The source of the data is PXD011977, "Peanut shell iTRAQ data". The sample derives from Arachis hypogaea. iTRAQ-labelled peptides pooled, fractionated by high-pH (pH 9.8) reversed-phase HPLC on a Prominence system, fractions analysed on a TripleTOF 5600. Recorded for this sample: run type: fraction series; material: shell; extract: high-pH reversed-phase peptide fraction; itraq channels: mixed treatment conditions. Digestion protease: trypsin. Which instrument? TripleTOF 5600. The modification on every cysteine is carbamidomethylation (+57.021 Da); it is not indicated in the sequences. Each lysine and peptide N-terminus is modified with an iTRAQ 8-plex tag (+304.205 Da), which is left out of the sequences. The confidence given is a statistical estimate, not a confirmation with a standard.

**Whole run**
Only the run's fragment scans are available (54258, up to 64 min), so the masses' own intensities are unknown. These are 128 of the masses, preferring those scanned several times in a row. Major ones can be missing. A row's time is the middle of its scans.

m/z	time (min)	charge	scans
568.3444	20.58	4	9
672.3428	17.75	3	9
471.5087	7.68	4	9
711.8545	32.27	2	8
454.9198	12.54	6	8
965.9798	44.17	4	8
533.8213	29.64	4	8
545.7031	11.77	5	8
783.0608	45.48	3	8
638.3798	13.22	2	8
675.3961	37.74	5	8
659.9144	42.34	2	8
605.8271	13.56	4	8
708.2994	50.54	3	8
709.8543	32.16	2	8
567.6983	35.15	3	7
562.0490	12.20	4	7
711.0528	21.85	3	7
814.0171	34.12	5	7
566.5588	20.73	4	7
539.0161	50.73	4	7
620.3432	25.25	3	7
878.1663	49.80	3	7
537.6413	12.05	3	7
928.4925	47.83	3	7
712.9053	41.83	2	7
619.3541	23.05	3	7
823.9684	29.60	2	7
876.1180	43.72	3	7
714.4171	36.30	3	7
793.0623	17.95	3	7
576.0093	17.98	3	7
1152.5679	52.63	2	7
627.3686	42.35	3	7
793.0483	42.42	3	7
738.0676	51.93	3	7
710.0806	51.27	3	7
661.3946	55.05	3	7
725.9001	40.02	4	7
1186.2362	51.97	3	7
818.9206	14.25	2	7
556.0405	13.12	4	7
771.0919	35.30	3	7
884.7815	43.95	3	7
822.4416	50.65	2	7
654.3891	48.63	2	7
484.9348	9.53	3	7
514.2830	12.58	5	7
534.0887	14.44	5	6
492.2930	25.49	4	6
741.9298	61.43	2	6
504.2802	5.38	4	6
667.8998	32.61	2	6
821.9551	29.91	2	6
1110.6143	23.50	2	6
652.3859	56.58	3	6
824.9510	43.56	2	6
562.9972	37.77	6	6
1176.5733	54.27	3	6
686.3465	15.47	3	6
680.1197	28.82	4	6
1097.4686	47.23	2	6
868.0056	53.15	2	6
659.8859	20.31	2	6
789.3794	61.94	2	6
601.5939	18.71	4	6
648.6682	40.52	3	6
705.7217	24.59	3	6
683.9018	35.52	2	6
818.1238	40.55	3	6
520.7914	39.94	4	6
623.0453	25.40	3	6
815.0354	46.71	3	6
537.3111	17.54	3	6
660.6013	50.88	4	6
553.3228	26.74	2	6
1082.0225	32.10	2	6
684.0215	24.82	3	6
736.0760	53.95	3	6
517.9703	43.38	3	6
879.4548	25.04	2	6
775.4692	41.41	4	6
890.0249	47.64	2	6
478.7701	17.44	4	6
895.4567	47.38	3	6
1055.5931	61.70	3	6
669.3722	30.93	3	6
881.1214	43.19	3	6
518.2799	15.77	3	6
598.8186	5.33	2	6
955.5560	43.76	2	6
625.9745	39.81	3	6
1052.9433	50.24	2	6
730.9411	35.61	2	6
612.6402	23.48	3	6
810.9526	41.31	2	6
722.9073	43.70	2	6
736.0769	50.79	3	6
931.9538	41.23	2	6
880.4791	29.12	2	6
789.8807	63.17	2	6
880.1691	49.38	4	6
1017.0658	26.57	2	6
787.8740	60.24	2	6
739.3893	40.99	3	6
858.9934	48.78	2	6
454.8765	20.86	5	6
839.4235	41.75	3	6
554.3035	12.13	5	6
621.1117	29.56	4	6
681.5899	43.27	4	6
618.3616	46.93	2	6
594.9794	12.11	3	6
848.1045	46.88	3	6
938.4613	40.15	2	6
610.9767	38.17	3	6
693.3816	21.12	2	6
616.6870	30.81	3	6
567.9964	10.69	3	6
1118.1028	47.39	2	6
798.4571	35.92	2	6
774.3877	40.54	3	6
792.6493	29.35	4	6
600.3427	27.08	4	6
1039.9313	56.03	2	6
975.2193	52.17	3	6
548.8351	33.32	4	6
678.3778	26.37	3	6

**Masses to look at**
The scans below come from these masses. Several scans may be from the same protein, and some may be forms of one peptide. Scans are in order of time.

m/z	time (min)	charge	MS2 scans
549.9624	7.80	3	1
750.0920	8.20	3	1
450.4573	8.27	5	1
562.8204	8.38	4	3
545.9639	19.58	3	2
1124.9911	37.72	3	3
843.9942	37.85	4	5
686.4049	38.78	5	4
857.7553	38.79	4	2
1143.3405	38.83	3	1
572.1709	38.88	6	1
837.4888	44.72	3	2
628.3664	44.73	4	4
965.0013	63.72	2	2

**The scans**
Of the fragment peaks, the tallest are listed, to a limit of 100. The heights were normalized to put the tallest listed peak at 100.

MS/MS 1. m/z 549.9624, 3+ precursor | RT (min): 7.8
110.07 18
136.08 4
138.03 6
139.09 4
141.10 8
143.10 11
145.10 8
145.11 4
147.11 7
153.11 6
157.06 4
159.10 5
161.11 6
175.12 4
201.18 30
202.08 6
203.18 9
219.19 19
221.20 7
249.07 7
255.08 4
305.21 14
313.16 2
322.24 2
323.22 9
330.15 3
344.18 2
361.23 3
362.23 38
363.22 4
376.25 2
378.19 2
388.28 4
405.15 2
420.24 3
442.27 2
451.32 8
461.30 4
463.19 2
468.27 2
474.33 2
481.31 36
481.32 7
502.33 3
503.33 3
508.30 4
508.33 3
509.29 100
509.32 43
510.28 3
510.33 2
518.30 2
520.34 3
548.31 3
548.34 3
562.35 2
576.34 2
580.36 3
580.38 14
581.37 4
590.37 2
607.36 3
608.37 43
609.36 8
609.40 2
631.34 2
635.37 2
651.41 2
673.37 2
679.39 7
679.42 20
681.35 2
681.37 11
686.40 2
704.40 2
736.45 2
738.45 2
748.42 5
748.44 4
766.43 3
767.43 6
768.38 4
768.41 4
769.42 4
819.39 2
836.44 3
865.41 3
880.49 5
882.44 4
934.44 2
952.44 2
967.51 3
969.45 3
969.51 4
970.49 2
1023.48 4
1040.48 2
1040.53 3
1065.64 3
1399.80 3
Ions assigned: 249.07 is y_2 +DD; 681.37 is y_3 +K; 768.41 is y_4 +S; 882.44 is y_5 +N; 1040.53 is y_7 +AS; 362.23 is b_1 +G; 509.29 is b_2 +F; 608.37 is b_3 +V; 679.42 is b_4 +A; 766.43 is b_5 +S; 880.49 is b_6 +N; 967.51 is b_7 +S; 1399.80 is b_8 +K; 865.41 is y_5-NH3; 952.44 is y_6-NH3; 1023.48 is y_7-NH3; 590.37 is b_3-H2O; 748.44 is b_5-H2O; 481.31 is a_2; 580.38 is a_3; 651.41 is a_4; 520.34 is int. SK; 305.21 is intact tag
Proposed sequence: GFVASNSKDD
Chance of being right: 99%
Protein: Elongation factor 1-alpha (Ahy_A09g041498, A0A445BD10)

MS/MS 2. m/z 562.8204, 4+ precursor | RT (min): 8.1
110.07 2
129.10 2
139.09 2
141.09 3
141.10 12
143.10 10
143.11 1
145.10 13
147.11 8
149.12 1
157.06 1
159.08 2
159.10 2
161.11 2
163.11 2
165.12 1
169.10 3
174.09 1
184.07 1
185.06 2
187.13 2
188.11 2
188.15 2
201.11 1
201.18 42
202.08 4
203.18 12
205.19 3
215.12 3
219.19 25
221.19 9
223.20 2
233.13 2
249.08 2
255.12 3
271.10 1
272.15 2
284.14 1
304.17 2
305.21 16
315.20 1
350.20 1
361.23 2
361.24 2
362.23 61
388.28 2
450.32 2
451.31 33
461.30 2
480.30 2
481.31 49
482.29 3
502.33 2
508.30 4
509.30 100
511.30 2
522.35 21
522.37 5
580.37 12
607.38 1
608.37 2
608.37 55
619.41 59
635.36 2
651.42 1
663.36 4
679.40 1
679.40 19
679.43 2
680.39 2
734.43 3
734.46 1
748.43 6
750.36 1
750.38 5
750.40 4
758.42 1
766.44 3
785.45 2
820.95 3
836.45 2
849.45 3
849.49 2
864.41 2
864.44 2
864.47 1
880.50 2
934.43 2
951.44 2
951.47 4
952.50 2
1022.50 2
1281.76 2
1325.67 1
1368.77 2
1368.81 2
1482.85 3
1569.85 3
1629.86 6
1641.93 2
Compared with scan 1, the neutral mass is about 600.39 Da heavier. Shared peaks include that scan's b_1, b_2, b_3, b_4 and b_5. Shifted by that mass: scan 1's y_2 to 849.45 (y_5 here), y_3 to 1281.76 (y_6 here), y_4 to 1368.81 (y_7 here), y_5 to 1482.85 (y_8 here).
Ions assigned: 451.31 is y_1 +K; 522.35 is y_2 +A; 619.41 is y_3 +P; 734.43 is y_4 +D; 849.45 is y_5 +D; 1281.76 is y_6 +K; 1368.81 is y_7 +S; 1482.85 is y_8 +N; 1569.85 is y_9 +S; 785.45 is y_9(2+); 820.95 is y_10(2+) +A; 362.23 is b_1 +G; 509.30 is b_2 +F; 608.37 is b_3 +V; 679.40 is b_4 +A; 766.44 is b_5 +S; 1629.86 is b_10; 748.43 is b_5-H2O; 481.31 is a_2; 580.37 is a_3; 141.10 is int. PA-CO; 159.08 is int. AS; 169.10 is int. PA; 174.09 is int. SN-CO; 184.07 is int. SN-H2O; 202.08 is int. SN; 635.36 is int. SKD; 305.21 is intact tag
Proposed sequence: GFVASNSKDDPAK
Chance of being right: 99%
Protein: Elongation factor 1-alpha (Ahy_A09g041498, A0A445BD10)

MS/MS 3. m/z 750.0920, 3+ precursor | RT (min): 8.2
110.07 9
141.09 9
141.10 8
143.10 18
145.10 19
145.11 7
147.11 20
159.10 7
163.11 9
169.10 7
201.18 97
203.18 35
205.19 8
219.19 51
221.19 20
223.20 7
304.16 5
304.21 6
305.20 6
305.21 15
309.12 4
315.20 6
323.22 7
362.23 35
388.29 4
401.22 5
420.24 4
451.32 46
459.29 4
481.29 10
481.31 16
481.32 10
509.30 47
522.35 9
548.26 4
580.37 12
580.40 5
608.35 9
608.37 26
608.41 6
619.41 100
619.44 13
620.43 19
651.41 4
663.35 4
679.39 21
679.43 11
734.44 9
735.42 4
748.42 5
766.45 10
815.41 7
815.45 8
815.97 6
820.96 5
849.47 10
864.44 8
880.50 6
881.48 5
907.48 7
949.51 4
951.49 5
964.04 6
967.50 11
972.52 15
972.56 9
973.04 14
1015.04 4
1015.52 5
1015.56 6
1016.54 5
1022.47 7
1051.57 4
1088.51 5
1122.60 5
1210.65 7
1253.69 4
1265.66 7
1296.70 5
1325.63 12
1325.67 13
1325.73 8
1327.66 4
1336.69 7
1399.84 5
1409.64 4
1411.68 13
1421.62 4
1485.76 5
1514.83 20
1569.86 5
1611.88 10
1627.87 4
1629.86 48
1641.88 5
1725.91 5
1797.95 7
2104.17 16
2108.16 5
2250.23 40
The same neutral mass as scan 2, in a different charge state and at about the same time. The peaks in common include that scan's b_10, y_1, y_2, y_3, y_4, y_5, y_9 and y_10(2+).
Ions assigned: 451.32 is y_1 +K; 522.35 is y_2 +A; 619.41 is y_3 +P; 734.44 is y_4 +D; 849.47 is y_5 +D; 1569.86 is y_9; 820.96 is y_10(2+) +A; 362.23 is b_1 +G; 509.30 is b_2 +F; 608.37 is b_3 +V; 766.45 is b_5 +AS; 880.50 is b_6 +N; 967.50 is b_7 +S; 1399.84 is b_8 +K; 1514.83 is b_9 +D; 1629.86 is b_10 +D; 815.45 is b_10(2+); 1797.95 is b_12 +PA; 748.42 is b_5-H2O; 949.51 is b_7-H2O; 1611.88 is b_10-H2O; 481.31 is a_2; 580.37 is a_3; 305.21 is intact tag
Proposed sequence: GFVASNSKDDPAK
Chance of being right: 99%
Protein: Elongation factor 1-alpha (Ahy_A09g041498, A0A445BD10)

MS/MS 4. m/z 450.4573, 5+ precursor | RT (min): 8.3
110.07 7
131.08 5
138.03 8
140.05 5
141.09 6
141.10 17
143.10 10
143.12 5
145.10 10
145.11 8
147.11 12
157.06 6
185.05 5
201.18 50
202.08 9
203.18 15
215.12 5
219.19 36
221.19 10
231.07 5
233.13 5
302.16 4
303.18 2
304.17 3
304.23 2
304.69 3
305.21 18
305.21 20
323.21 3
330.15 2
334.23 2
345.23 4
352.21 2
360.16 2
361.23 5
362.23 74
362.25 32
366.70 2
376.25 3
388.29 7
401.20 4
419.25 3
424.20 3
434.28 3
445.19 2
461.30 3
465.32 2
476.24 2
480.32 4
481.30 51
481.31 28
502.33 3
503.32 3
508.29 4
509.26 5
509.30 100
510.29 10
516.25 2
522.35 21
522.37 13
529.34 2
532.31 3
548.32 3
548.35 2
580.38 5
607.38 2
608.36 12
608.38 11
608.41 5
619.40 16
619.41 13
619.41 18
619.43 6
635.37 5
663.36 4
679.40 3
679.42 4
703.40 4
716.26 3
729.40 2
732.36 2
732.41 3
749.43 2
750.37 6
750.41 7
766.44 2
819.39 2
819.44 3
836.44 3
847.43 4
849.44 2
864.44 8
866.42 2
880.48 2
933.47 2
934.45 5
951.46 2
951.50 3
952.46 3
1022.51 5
The same neutral mass as scan 2, at another charge and at about the same time. Shared peaks include scan 2's b_1, b_2, b_3, b_4, b_5, y_2, y_3 and y_5.
Ions assigned: 522.35 is y_2 +AK; 619.41 is y_3 +P; 849.44 is y_5 +DD; 362.23 is b_1 +G; 509.30 is b_2 +F; 608.38 is b_3 +V; 679.40 is b_4 +A; 766.44 is b_5 +S; 880.48 is b_6 +N; 434.28 is y_1-NH3; 334.23 is a_1; 481.31 is a_2; 580.38 is a_3; 635.37 is int. SKD; 663.36 is int. KDD; 305.21 is intact tag
Proposed sequence: GFVASNSKDDPAK
Chance of being right: 99%
Protein: Elongation factor 1-alpha (Ahy_A09g041498, A0A445BD10)

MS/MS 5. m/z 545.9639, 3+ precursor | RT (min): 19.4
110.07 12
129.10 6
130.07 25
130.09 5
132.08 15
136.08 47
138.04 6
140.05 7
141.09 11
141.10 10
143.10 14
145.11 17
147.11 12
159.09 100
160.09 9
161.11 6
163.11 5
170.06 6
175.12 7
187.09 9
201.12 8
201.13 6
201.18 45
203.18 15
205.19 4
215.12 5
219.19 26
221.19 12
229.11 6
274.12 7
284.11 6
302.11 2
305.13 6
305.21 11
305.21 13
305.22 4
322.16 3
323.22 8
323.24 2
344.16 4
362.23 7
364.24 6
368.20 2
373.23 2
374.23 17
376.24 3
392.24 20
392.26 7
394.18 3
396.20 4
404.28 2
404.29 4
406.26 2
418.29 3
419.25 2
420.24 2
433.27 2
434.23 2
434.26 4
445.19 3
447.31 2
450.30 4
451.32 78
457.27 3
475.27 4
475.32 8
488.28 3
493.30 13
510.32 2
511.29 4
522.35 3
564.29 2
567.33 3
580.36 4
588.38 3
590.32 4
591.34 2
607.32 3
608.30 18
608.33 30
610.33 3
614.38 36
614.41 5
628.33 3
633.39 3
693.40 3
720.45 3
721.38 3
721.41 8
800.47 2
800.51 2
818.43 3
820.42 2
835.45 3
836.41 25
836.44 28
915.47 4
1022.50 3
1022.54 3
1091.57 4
Ions assigned: 451.32 is y_1 +K; 614.38 is y_2 +Y; 800.47 is y_3 +W; 915.47 is y_4 +D; 392.24 is b_1 +S; 493.30 is b_2 +T; 608.33 is b_3 +N[Deamidated]; 721.41 is b_4 +L; 836.44 is b_5 +D; 1022.50 is b_6 +W; 818.43 is b_5-H2O; 364.24 is a_1; 445.19 is int. TN[Deamidated]LD; 136.08 is imm(Y); 159.09 is imm(W); 305.21 is intact tag; 160.09 is imm(W) M+1
Proposed sequence: STN[Deamidated]LDWYK
Chance of being right: 99%
Protein: Elongation factor 1-alpha (Ahy_A09g041498, A0A445BD10)

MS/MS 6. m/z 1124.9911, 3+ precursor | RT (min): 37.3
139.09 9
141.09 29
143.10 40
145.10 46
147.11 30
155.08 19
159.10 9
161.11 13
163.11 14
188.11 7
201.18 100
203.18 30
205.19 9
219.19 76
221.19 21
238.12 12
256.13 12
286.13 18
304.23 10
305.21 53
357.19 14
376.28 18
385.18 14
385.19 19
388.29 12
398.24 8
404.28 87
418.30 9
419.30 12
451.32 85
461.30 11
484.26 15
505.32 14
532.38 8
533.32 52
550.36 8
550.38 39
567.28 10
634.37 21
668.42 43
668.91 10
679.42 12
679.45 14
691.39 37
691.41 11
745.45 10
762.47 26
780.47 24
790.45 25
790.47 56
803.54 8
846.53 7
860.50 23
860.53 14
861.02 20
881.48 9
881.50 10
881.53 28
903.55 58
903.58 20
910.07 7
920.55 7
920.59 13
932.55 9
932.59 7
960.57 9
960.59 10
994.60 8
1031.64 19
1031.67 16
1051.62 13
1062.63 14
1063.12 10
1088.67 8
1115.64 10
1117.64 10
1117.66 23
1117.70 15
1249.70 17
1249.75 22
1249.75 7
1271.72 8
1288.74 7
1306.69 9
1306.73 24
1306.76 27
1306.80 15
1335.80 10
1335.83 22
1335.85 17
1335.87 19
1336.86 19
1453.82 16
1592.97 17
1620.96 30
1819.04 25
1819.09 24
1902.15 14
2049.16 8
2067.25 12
Ions assigned: 451.32 is y_1 +K; 550.38 is y_2 +V; 679.42 is y_3 +E; 780.47 is y_4 +T; 881.53 is y_5 +T; 994.60 is y_6 +L; 1051.62 is y_7 +G; 1249.75 is y_9 +PT; 1306.76 is y_10 +G; 1453.82 is y_11 +F; 404.28 is b_1 +V; 533.32 is b_2 +E; 634.37 is b_3 +T; 691.39 is b_4 +G; 790.47 is b_5 +V; 903.55 is b_6 +L; 1335.85 is b_7 +K; 668.42 is b_7(2+); 745.45 is b_9(2+) +PG; 1620.96 is b_10 +M; 860.53 is b_11(2+) +V; 1819.09 is b_12 +V; 960.57 is b_13(2+) +T; 2067.25 is b_14 +F; 1062.63 is b_15(2+) +G; 762.47 is y_4-H2O; 1288.74 is y_10-H2O; 1902.15 is b_13-H2O; 376.28 is a_1; 505.32 is a_2; 155.08 is int. PG; 305.21 is intact tag
Proposed sequence: VETGVLKPGMVVTFGPTGLTTEVK
Chance of being right: 99%
Protein: Elongation factor 1-alpha (Ahy_A09g041498, A0A445BD10)

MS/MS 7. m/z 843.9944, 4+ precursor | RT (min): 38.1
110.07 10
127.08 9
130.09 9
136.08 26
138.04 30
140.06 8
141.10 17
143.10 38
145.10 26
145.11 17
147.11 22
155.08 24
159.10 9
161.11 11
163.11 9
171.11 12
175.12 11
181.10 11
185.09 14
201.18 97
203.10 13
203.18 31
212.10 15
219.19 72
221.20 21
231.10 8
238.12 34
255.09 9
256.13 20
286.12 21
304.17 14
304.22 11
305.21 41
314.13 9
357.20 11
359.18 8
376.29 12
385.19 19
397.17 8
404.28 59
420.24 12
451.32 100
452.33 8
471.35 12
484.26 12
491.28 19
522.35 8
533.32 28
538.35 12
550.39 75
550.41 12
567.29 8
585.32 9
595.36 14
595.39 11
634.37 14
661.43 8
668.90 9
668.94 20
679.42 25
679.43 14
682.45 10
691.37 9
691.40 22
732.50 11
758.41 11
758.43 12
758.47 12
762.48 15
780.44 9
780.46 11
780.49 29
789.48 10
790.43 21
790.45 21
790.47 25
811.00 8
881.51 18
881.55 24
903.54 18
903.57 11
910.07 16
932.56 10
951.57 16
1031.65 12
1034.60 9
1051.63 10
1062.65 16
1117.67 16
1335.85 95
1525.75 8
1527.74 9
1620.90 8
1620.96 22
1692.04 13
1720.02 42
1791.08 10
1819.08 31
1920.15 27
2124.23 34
The same neutral mass as scan 6, at another charge. Recurring here: scan 6's b_7, b_10, b_12, y_1, y_2, y_3, y_5 and y_7.
Ions assigned: 451.32 is y_1 +K; 550.39 is y_2 +V; 679.43 is y_3 +E; 780.49 is y_4 +T; 881.51 is y_5 +T; 1051.63 is y_7 +GL; 404.28 is b_1 +V; 533.32 is b_2 +E; 634.37 is b_3 +T; 691.40 is b_4 +G; 790.47 is b_5 +V; 903.54 is b_6 +L; 1335.85 is b_7 +K; 1620.96 is b_10 +PGM; 1720.02 is b_11 +V; 1819.08 is b_12 +V; 1920.15 is b_13 +T; 2124.23 is b_15 +FG; 661.43 is y_3-H2O; 1034.60 is y_7-NH3; 951.57 is b_13-H2O(2+); 376.29 is a_1; 238.12 is int. GPT-H2O; 256.13 is int. GPT; 286.12 is int. PGM; 385.19 is int. PGMV; 305.21 is intact tag
Proposed sequence: VETGVLKPGMVVTFGPTGLTTEVK
Chance of being right: 99%
Protein: Elongation factor 1-alpha (Ahy_A09g041498, A0A445BD10)

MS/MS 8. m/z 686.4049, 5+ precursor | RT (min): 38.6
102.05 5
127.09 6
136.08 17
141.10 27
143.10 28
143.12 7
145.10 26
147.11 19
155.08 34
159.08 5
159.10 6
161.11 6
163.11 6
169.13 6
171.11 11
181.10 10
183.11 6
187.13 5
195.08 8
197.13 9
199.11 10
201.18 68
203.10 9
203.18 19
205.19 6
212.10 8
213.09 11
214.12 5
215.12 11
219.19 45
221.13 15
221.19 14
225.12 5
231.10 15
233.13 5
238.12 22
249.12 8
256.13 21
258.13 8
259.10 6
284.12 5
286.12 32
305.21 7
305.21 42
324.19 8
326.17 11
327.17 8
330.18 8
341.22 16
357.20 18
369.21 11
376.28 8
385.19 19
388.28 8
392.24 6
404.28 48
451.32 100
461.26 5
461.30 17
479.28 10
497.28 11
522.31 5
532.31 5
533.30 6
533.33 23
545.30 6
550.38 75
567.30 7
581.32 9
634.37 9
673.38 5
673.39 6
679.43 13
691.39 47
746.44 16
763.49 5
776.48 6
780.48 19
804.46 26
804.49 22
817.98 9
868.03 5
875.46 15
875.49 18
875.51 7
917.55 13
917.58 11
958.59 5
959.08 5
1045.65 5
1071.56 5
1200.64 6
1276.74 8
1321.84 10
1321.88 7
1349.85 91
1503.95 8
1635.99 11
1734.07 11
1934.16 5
Ions assigned: 451.32 is y_1 +K; 550.38 is y_2 +V; 679.43 is y_3 +E; 780.48 is y_4 +T; 1276.74 is y_9; 875.51 is y_19(3+); 404.28 is b_1 +V; 533.33 is b_2 +E; 634.37 is b_3 +T; 691.39 is b_4 +G; 804.49 is b_5 +I; 917.55 is b_6 +L; 1349.85 is b_7 +K; 1503.95 is b_9 +PG; 817.98 is b_10(2+) +M; 1734.07 is b_11 +V; 1934.16 is b_13 +VT; 673.38 is b_4-H2O; 958.59 is b_13-H2O(2+); 959.08 is b_13-NH3(2+); 376.28 is a_1; 776.48 is a_5; 238.12 is int. PTG-H2O; 256.13 is int. PTG; 330.18 is int. MVV; 369.21 is int. PTGL; 385.19 is int. PGMV; 102.05 is imm(E); 305.21 is intact tag
Proposed sequence: VETGILKPGMVVTFAPTGLQTEVK
Chance of being right: 99%
Protein: a variant or close relative of Elongation factor 1-alpha (Ahy_A09g041498, A0A445BD10)

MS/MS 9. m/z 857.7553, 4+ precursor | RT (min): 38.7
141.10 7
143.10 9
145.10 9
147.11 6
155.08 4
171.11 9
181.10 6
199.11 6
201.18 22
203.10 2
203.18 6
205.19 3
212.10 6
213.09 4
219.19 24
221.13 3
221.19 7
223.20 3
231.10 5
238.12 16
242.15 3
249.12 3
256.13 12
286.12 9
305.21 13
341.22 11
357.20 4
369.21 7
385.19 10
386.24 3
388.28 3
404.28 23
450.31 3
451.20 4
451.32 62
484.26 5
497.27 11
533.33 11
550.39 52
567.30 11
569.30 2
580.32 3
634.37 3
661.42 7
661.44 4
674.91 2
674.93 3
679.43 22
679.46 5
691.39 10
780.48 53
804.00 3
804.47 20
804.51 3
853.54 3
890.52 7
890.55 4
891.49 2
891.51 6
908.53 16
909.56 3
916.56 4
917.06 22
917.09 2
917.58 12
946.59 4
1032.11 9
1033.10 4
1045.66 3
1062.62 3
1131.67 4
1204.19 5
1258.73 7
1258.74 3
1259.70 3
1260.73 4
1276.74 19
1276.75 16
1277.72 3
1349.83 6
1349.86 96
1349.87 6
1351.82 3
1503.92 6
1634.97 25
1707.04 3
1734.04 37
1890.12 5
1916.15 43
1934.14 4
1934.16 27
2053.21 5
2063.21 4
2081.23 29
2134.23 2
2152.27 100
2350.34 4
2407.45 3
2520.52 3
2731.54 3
The same neutral mass as scan 8, in a different charge state and at about the same time. Shared peaks include scan 8's b_7, b_11, b_13, y_1, y_2, y_3, y_4 and y_9.
Ions assigned: 451.32 is y_1 +K; 550.39 is y_2 +V; 679.43 is y_3 +E; 780.48 is y_4 +T; 908.53 is y_5 +Q; 1276.74 is y_9; 404.28 is b_1 +V; 533.33 is b_2 +E; 634.37 is b_3 +T; 691.39 is b_4 +G; 804.47 is b_5 +I; 1349.86 is b_7 +LK; 1503.92 is b_9 +PG; 1634.97 is b_10 +M; 1734.04 is b_11 +V; 917.06 is b_12(2+) +V; 1934.16 is b_13 +T; 2081.23 is b_14 +F; 2152.27 is b_15 +A; 2350.34 is b_17 +PT; 1204.19 is b_18(2+) +G; 1260.73 is b_19(2+) +L; 661.42 is y_3-H2O; 890.52 is y_5-H2O; 891.51 is y_5-NH3; 1258.73 is y_9-H2O; 1259.70 is y_9-NH3; 1916.15 is b_13-H2O; 2063.21 is b_14-H2O; 1032.11 is b_14-H2O(2+); 2134.23 is b_15-H2O; 2731.54 is b_21-H2O; 155.08 is int. PG; 171.11 is int. GI; 181.10 is int. PT-H2O; 199.11 is int. PT; 203.10 is int. ET-CO; 213.09 is int. ET-H2O; 221.13 is int. TF-CO; 231.10 is int. ET; 238.12 is int. PTG-H2O; 242.15 is int. LQ; 249.12 is int. TF; 256.13 is int. PTG; 286.12 is int. PGM; 369.21 is int. PTGL; 385.19 is int. PGMV; 484.26 is int. PGMVV; 497.27 is int. PTGLQ; 305.21 is intact tag
Proposed sequence: VETGILKPGMVVTFAPTGLQTEVK
Chance of being right: 99%
Protein: a variant or close relative of Elongation factor 1-alpha (Ahy_A09g041498, A0A445BD10)

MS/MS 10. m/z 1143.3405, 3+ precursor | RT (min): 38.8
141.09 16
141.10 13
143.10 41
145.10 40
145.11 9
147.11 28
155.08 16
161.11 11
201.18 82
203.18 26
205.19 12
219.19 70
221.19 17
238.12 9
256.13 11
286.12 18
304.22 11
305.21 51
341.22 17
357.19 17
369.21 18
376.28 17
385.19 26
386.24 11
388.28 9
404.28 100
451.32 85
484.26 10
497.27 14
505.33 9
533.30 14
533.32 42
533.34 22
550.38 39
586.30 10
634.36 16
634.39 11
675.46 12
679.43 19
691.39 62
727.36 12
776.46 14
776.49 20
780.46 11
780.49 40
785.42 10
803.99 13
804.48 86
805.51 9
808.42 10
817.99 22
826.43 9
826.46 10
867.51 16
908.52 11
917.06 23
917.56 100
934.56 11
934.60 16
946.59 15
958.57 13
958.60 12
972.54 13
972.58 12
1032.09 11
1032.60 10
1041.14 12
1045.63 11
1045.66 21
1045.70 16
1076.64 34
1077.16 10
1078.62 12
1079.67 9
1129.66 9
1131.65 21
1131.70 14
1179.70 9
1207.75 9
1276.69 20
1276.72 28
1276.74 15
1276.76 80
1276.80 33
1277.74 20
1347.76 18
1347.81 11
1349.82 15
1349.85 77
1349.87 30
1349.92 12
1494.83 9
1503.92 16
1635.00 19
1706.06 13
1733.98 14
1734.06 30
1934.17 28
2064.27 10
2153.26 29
Same neutral mass as scan 9, at another charge and at about the same time. Shared peaks include scan 9's b_12(2+), b_13, y_1, y_2, y_3, y_4, y_5 and y_9.
Ions assigned: 451.32 is y_1 +K; 550.38 is y_2 +V; 679.43 is y_3 +E; 780.49 is y_4 +T; 908.52 is y_5 +Q; 1078.62 is y_7 +GL; 1179.70 is y_8 +T; 1276.74 is y_9 +P; 1347.76 is y_10 +A; 1494.83 is y_11 +F; 404.28 is b_1 +V; 533.32 is b_2 +E; 634.36 is b_3 +T; 691.39 is b_4 +G; 804.48 is b_5 +I; 917.56 is b_6 +L; 1349.87 is b_7 +K; 1503.92 is b_9 +PG; 1635.00 is b_10 +M; 817.99 is b_10(2+); 1734.06 is b_11 +V; 867.51 is b_11(2+); 917.06 is b_12(2+) +V; 1934.17 is b_13 +T; 1076.64 is b_15(2+) +FA; 958.57 is b_13-H2O(2+); 1032.60 is b_14-NH3(2+); 376.28 is a_1; 505.33 is a_2; 155.08 is int. PG; 286.12 is int. PGM; 369.21 is int. PTGL; 385.19 is int. PGMV; 484.26 is int. PGMVV; 497.27 is int. PTGLQ; 305.21 is intact tag; 1277.74 is y_9 M+1
Proposed sequence: VETGILKPGMVVTFAPTGLQTEVK
Chance of being right: 99%
Protein: a variant or close relative of Elongation factor 1-alpha (Ahy_A09g041498, A0A445BD10)

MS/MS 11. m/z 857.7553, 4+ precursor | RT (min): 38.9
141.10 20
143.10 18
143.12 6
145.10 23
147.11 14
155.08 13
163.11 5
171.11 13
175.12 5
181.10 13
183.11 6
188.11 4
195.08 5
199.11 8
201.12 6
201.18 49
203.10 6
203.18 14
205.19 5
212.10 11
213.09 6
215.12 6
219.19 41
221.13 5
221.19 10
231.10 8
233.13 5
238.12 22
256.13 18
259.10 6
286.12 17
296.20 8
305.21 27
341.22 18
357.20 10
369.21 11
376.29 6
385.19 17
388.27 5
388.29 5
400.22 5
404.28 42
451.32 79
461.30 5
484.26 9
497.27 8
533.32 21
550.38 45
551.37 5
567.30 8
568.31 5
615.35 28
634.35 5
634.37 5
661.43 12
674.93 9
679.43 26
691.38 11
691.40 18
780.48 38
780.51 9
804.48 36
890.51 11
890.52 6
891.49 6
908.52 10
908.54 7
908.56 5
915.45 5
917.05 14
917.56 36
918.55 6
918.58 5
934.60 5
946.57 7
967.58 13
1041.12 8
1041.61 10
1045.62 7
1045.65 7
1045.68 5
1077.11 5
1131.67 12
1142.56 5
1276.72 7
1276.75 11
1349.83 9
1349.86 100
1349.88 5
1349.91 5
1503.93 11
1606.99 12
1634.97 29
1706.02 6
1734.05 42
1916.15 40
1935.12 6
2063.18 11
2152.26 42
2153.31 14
Same precursor as scan 9 and at about the same time. Recurring here: that scan's b_12(2+), b_15, y_1, y_2, y_3, y_4, y_5 and y_9.
Ions assigned: 451.32 is y_1 +K; 550.38 is y_2 +V; 679.43 is y_3 +E; 780.48 is y_4 +T; 908.54 is y_5 +Q; 1276.75 is y_9; 404.28 is b_1 +V; 533.32 is b_2 +E; 634.37 is b_3 +T; 691.40 is b_4 +G; 804.48 is b_5 +I; 917.56 is b_6 +L; 1349.86 is b_7 +K; 1503.93 is b_9 +PG; 1634.97 is b_10 +M; 1734.05 is b_11 +V; 917.05 is b_12(2+) +V; 967.58 is b_13(2+) +T; 1041.12 is b_14(2+) +F; 2152.26 is b_15 +A; 661.43 is y_3-H2O; 890.52 is y_5-H2O; 891.49 is y_5-NH3; 1916.15 is b_13-H2O; 2063.18 is b_14-H2O; 376.29 is a_1; 1606.99 is a_10; 143.12 is int. GI-CO; 155.08 is int. PG; 171.11 is int. GI; 181.10 is int. PT-H2O; 199.11 is int. PT; 203.10 is int. ET-CO; 213.09 is int. ET-H2O; 231.10 is int. ET; 238.12 is int. PTG-H2O; 256.13 is int. PTG; 286.12 is int. PGM; 400.22 is int. TGLQ; 484.26 is int. PGMVV; 497.27 is int. PTGLQ; 305.21 is intact tag
Proposed sequence: VETGILKPGMVVTFAPTGLQTEVK
Chance of being right: 99%
Protein: a variant or close relative of Elongation factor 1-alpha (Ahy_A09g041498, A0A445BD10)

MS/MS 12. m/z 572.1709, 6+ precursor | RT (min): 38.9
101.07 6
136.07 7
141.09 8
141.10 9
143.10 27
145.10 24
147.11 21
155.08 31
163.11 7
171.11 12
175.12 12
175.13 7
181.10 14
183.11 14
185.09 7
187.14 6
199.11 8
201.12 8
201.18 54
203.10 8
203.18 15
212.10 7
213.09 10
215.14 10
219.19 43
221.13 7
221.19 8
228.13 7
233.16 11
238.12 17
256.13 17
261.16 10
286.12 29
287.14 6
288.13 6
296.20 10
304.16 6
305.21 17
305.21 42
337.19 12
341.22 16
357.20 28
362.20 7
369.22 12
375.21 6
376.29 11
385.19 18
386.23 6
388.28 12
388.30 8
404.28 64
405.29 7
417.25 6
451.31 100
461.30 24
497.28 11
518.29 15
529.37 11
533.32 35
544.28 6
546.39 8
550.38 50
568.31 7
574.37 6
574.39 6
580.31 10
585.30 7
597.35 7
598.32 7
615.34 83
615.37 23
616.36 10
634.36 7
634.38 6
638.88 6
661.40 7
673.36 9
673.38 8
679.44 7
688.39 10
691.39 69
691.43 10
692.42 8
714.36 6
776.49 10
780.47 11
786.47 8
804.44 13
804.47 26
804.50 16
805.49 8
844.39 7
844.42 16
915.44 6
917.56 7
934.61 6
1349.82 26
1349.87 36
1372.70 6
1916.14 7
Same neutral mass as scan 8, at another charge and at about the same time. Shared peaks include scan 8's b_4, b_5, b_6, b_7, y_1, y_2, y_3 and y_4.
Ions assigned: 451.31 is y_1 +K; 550.38 is y_2 +V; 679.44 is y_3 +E; 780.47 is y_4 +T; 638.88 is y_9(2+); 404.28 is b_1 +V; 533.32 is b_2 +E; 634.38 is b_3 +T; 691.39 is b_4 +G; 804.47 is b_5 +I; 917.56 is b_6 +L; 1349.87 is b_7 +K; 661.40 is y_3-H2O; 616.36 is b_3-H2O; 673.38 is b_4-H2O; 786.47 is b_5-H2O; 1916.14 is b_13-H2O; 376.29 is a_1; 238.12 is int. PTG-H2O; 256.13 is int. PTG; 286.12 is int. PGM; 385.19 is int. PGMV; 585.30 is int. PGMVVT; 598.32 is int. PTGLQT; 101.07 is imm(Q); 305.21 is intact tag
Proposed sequence: VETGILKPGMVVTFAPTGLQTEVK
Chance of being right: 99%
Protein: a variant or close relative of Elongation factor 1-alpha (Ahy_A09g041498, A0A445BD10)

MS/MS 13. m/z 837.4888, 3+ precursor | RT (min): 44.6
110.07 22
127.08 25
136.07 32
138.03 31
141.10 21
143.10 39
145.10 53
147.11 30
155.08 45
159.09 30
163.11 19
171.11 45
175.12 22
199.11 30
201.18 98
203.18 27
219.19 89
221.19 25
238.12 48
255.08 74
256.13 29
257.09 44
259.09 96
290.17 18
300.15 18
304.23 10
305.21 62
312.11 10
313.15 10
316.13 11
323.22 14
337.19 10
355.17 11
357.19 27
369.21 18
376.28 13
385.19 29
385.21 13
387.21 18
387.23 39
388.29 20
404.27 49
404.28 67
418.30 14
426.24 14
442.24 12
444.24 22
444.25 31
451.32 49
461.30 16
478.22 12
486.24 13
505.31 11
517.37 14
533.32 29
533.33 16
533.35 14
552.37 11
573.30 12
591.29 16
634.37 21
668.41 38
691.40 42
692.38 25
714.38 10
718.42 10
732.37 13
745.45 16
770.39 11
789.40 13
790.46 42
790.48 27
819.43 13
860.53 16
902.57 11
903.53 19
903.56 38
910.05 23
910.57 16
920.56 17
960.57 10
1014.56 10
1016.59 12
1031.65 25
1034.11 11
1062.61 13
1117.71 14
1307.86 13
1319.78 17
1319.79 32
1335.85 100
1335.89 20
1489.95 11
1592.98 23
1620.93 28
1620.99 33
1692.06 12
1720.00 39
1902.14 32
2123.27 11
Relative to scan 7, this peptide measures about 862.50 Da lighter. Recurring here: scan 7's b_2, b_3, b_4, b_5, b_6, b_7, b_10 and b_11.
Ions assigned: 290.17 is y_3 +TGL; 387.23 is y_4 +P; 404.28 is b_1 +V; 533.32 is b_2 +E; 634.37 is b_3 +T; 691.40 is b_4 +G; 790.46 is b_5 +V; 903.53 is b_6 +L; 1335.85 is b_7 +K; 745.45 is b_9(2+) +PG; 1620.99 is b_10 +M; 1720.00 is b_11 +V; 860.53 is b_11(2+); 910.05 is b_12(2+) +V; 960.57 is b_13(2+) +T; 1034.11 is b_14(2+) +F; 1062.61 is b_15(2+) +G; 171.11 is y_2-H2O; 369.21 is y_4-H2O; 426.24 is y_5-H2O; 573.30 is y_6-H2O; 1902.14 is b_13-H2O; 376.28 is a_1; 1307.86 is a_7; 1592.98 is a_10; 238.12 is int. GPT-H2O; 256.13 is int. GPT; 718.42 is int. KPGM; 305.21 is intact tag
Proposed sequence: VETGVLKPGMVVTFGPTGL
Chance of being right: 99%
Protein: Elongation factor 1-alpha (Ahy_A09g041498, A0A445BD10)

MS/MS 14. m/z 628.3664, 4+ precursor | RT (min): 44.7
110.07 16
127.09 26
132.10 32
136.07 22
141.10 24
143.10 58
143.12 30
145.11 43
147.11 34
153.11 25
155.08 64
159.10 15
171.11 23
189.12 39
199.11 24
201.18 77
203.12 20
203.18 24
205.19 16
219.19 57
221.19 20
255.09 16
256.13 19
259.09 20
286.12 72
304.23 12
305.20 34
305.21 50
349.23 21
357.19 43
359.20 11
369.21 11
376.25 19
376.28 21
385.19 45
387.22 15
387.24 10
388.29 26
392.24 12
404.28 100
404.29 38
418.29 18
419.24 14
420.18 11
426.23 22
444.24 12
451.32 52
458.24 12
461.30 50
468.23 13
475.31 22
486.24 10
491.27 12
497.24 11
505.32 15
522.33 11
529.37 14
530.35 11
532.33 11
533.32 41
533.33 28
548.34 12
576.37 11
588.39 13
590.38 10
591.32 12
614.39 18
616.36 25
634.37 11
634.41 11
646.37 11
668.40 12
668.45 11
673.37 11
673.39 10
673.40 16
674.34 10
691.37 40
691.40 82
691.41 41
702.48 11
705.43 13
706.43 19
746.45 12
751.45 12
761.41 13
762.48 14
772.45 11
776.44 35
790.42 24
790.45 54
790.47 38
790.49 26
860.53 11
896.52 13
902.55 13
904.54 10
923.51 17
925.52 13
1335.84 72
Same neutral mass as scan 13, in a different charge state and at about the same time. Recurring here: scan 13's b_1, b_2, b_3, b_4, b_5, b_7, b_11(2+) and y_4.
Ions assigned: 132.10 is y_1 +L; 189.12 is y_2 +G; 387.22 is y_4 +PT; 444.24 is y_5 +G; 591.32 is y_6 +F; 404.28 is b_1 +V; 533.32 is b_2 +E; 634.37 is b_3 +T; 691.40 is b_4 +G; 790.45 is b_5 +V; 1335.84 is b_7 +LK; 860.53 is b_11(2+); 171.11 is y_2-H2O; 369.21 is y_4-H2O; 426.23 is y_5-H2O; 674.34 is y_7-H2O; 616.36 is b_3-H2O; 673.39 is b_4-H2O; 772.45 is b_5-H2O; 376.28 is a_1; 505.32 is a_2; 256.13 is int. GPT; 286.12 is int. PGM; 702.48 is int. GVLK
Proposed sequence: VETGVLKPGMVVTFGPTGL
Chance of being right: 99%
Protein: Elongation factor 1-alpha (Ahy_A09g041498, A0A445BD10)

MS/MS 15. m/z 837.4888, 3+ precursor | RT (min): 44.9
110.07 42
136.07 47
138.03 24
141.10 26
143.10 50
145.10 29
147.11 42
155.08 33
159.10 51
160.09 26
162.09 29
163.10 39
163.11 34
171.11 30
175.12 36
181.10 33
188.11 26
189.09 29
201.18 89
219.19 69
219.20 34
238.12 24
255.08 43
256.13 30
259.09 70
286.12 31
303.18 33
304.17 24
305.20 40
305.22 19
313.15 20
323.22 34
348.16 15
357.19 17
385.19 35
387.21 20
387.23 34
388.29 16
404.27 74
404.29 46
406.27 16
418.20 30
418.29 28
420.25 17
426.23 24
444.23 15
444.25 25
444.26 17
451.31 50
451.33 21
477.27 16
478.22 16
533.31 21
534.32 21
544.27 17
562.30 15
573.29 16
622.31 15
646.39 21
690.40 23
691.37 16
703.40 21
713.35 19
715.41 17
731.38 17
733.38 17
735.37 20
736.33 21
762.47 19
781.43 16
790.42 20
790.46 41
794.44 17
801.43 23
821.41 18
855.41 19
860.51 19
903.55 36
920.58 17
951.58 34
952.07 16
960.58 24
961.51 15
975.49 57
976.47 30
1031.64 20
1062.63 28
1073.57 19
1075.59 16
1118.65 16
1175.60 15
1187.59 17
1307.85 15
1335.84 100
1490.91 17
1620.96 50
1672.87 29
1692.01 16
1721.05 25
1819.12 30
The same precursor as scan 13 and at about the same time. Recurring here: scan 13's b_5, b_6, b_7, b_10, b_11(2+), b_13(2+), b_15(2+) and y_4.
Ions assigned: 387.23 is y_4; 444.25 is y_5 +G; 1175.60 is y_12; 404.27 is b_1 +V; 790.46 is b_5; 903.55 is b_6 +L; 1335.84 is b_7 +K; 1620.96 is b_10 +PGM; 860.51 is b_11(2+) +V; 1819.12 is b_12 +V; 960.58 is b_13(2+) +T; 1062.63 is b_15(2+) +FG; 426.23 is y_5-H2O; 951.58 is b_13-H2O(2+); 952.07 is b_13-NH3(2+); 762.47 is a_5
Proposed sequence: VETGVLKPGMVVTFGPTGL
Chance of being right: 99%
Protein: Elongation factor 1-alpha (Ahy_A09g041498, A0A445BD10)

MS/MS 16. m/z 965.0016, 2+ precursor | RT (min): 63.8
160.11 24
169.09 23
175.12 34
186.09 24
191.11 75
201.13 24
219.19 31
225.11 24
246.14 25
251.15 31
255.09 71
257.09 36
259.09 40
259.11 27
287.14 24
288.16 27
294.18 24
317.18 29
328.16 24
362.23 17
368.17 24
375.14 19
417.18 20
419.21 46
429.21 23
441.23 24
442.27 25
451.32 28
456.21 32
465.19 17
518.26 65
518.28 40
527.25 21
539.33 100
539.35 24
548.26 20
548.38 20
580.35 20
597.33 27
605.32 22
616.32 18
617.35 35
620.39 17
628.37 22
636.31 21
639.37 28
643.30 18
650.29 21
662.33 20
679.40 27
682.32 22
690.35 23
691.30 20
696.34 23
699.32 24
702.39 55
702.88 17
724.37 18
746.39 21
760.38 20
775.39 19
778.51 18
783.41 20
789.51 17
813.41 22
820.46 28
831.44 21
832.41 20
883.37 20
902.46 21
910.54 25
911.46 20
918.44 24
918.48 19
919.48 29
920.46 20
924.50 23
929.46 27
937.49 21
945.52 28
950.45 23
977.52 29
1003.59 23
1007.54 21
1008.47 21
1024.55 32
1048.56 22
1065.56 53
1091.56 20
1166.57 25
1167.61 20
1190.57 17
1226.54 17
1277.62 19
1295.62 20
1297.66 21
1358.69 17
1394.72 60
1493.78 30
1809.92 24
Ions assigned: 175.12 is y_1 +R; 442.27 is y_4 +PLG; 539.33 is y_5 +P; 702.39 is y_6 +Y; 831.44 is y_7 +E; 918.48 is y_8 +S; 1166.57 is y_10 +TF; 1295.62 is y_11 +E; 1394.72 is y_12 +V; 1493.78 is y_13 +V; 1277.62 is y_11-H2O
Proposed sequence: MVVETFSEYPPLGR
Chance of being right: 99%
Protein: Elongation factor 1-alpha (Ahy_A09g041498, A0A445BD10)

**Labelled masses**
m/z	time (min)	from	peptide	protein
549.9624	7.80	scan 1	GFVASNSKDD	Elongation factor 1-alpha (A0A445BD10)
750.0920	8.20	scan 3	GFVASNSKDDPAK	Elongation factor 1-alpha (A0A445BD10)
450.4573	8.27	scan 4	GFVASNSKDDPAK	Elongation factor 1-alpha (A0A445BD10)
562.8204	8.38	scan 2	GFVASNSKDDPAK	Elongation factor 1-alpha (A0A445BD10)
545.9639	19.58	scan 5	STN[Deamidated]LDWYK	Elongation factor 1-alpha (A0A445BD10)
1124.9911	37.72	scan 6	VETGVLKPGMVVTFGPTGLTTEVK	Elongation factor 1-alpha (A0A445BD10)
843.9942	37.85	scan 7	VETGVLKPGMVVTFGPTGLTTEVK	Elongation factor 1-alpha (A0A445BD10)
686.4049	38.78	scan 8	VETGILKPGMVVTFAPTGLQTEVK	a variant or close relative of Elongation factor 1-alpha (A0A445BD10)
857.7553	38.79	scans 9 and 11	VETGILKPGMVVTFAPTGLQTEVK	a variant or close relative of Elongation factor 1-alpha (A0A445BD10)
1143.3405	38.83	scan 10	VETGILKPGMVVTFAPTGLQTEVK	a variant or close relative of Elongation factor 1-alpha (A0A445BD10)
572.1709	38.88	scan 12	VETGILKPGMVVTFAPTGLQTEVK	a variant or close relative of Elongation factor 1-alpha (A0A445BD10)
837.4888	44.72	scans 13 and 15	VETGVLKPGMVVTFGPTGL	Elongation factor 1-alpha (A0A445BD10)
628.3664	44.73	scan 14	VETGVLKPGMVVTFGPTGL	Elongation factor 1-alpha (A0A445BD10)
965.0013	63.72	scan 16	MVVETFSEYPPLGR	Elongation factor 1-alpha (A0A445BD10)

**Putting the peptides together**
- Scans 1, 2, 3, 4, 5, 6, 7, 8, 9, 10, 11, 12, 13, 14, 15 and 16: 7 peptides of Elongation factor 1-alpha (Ahy_A09g041498, A0A445BD10) or of its close relatives.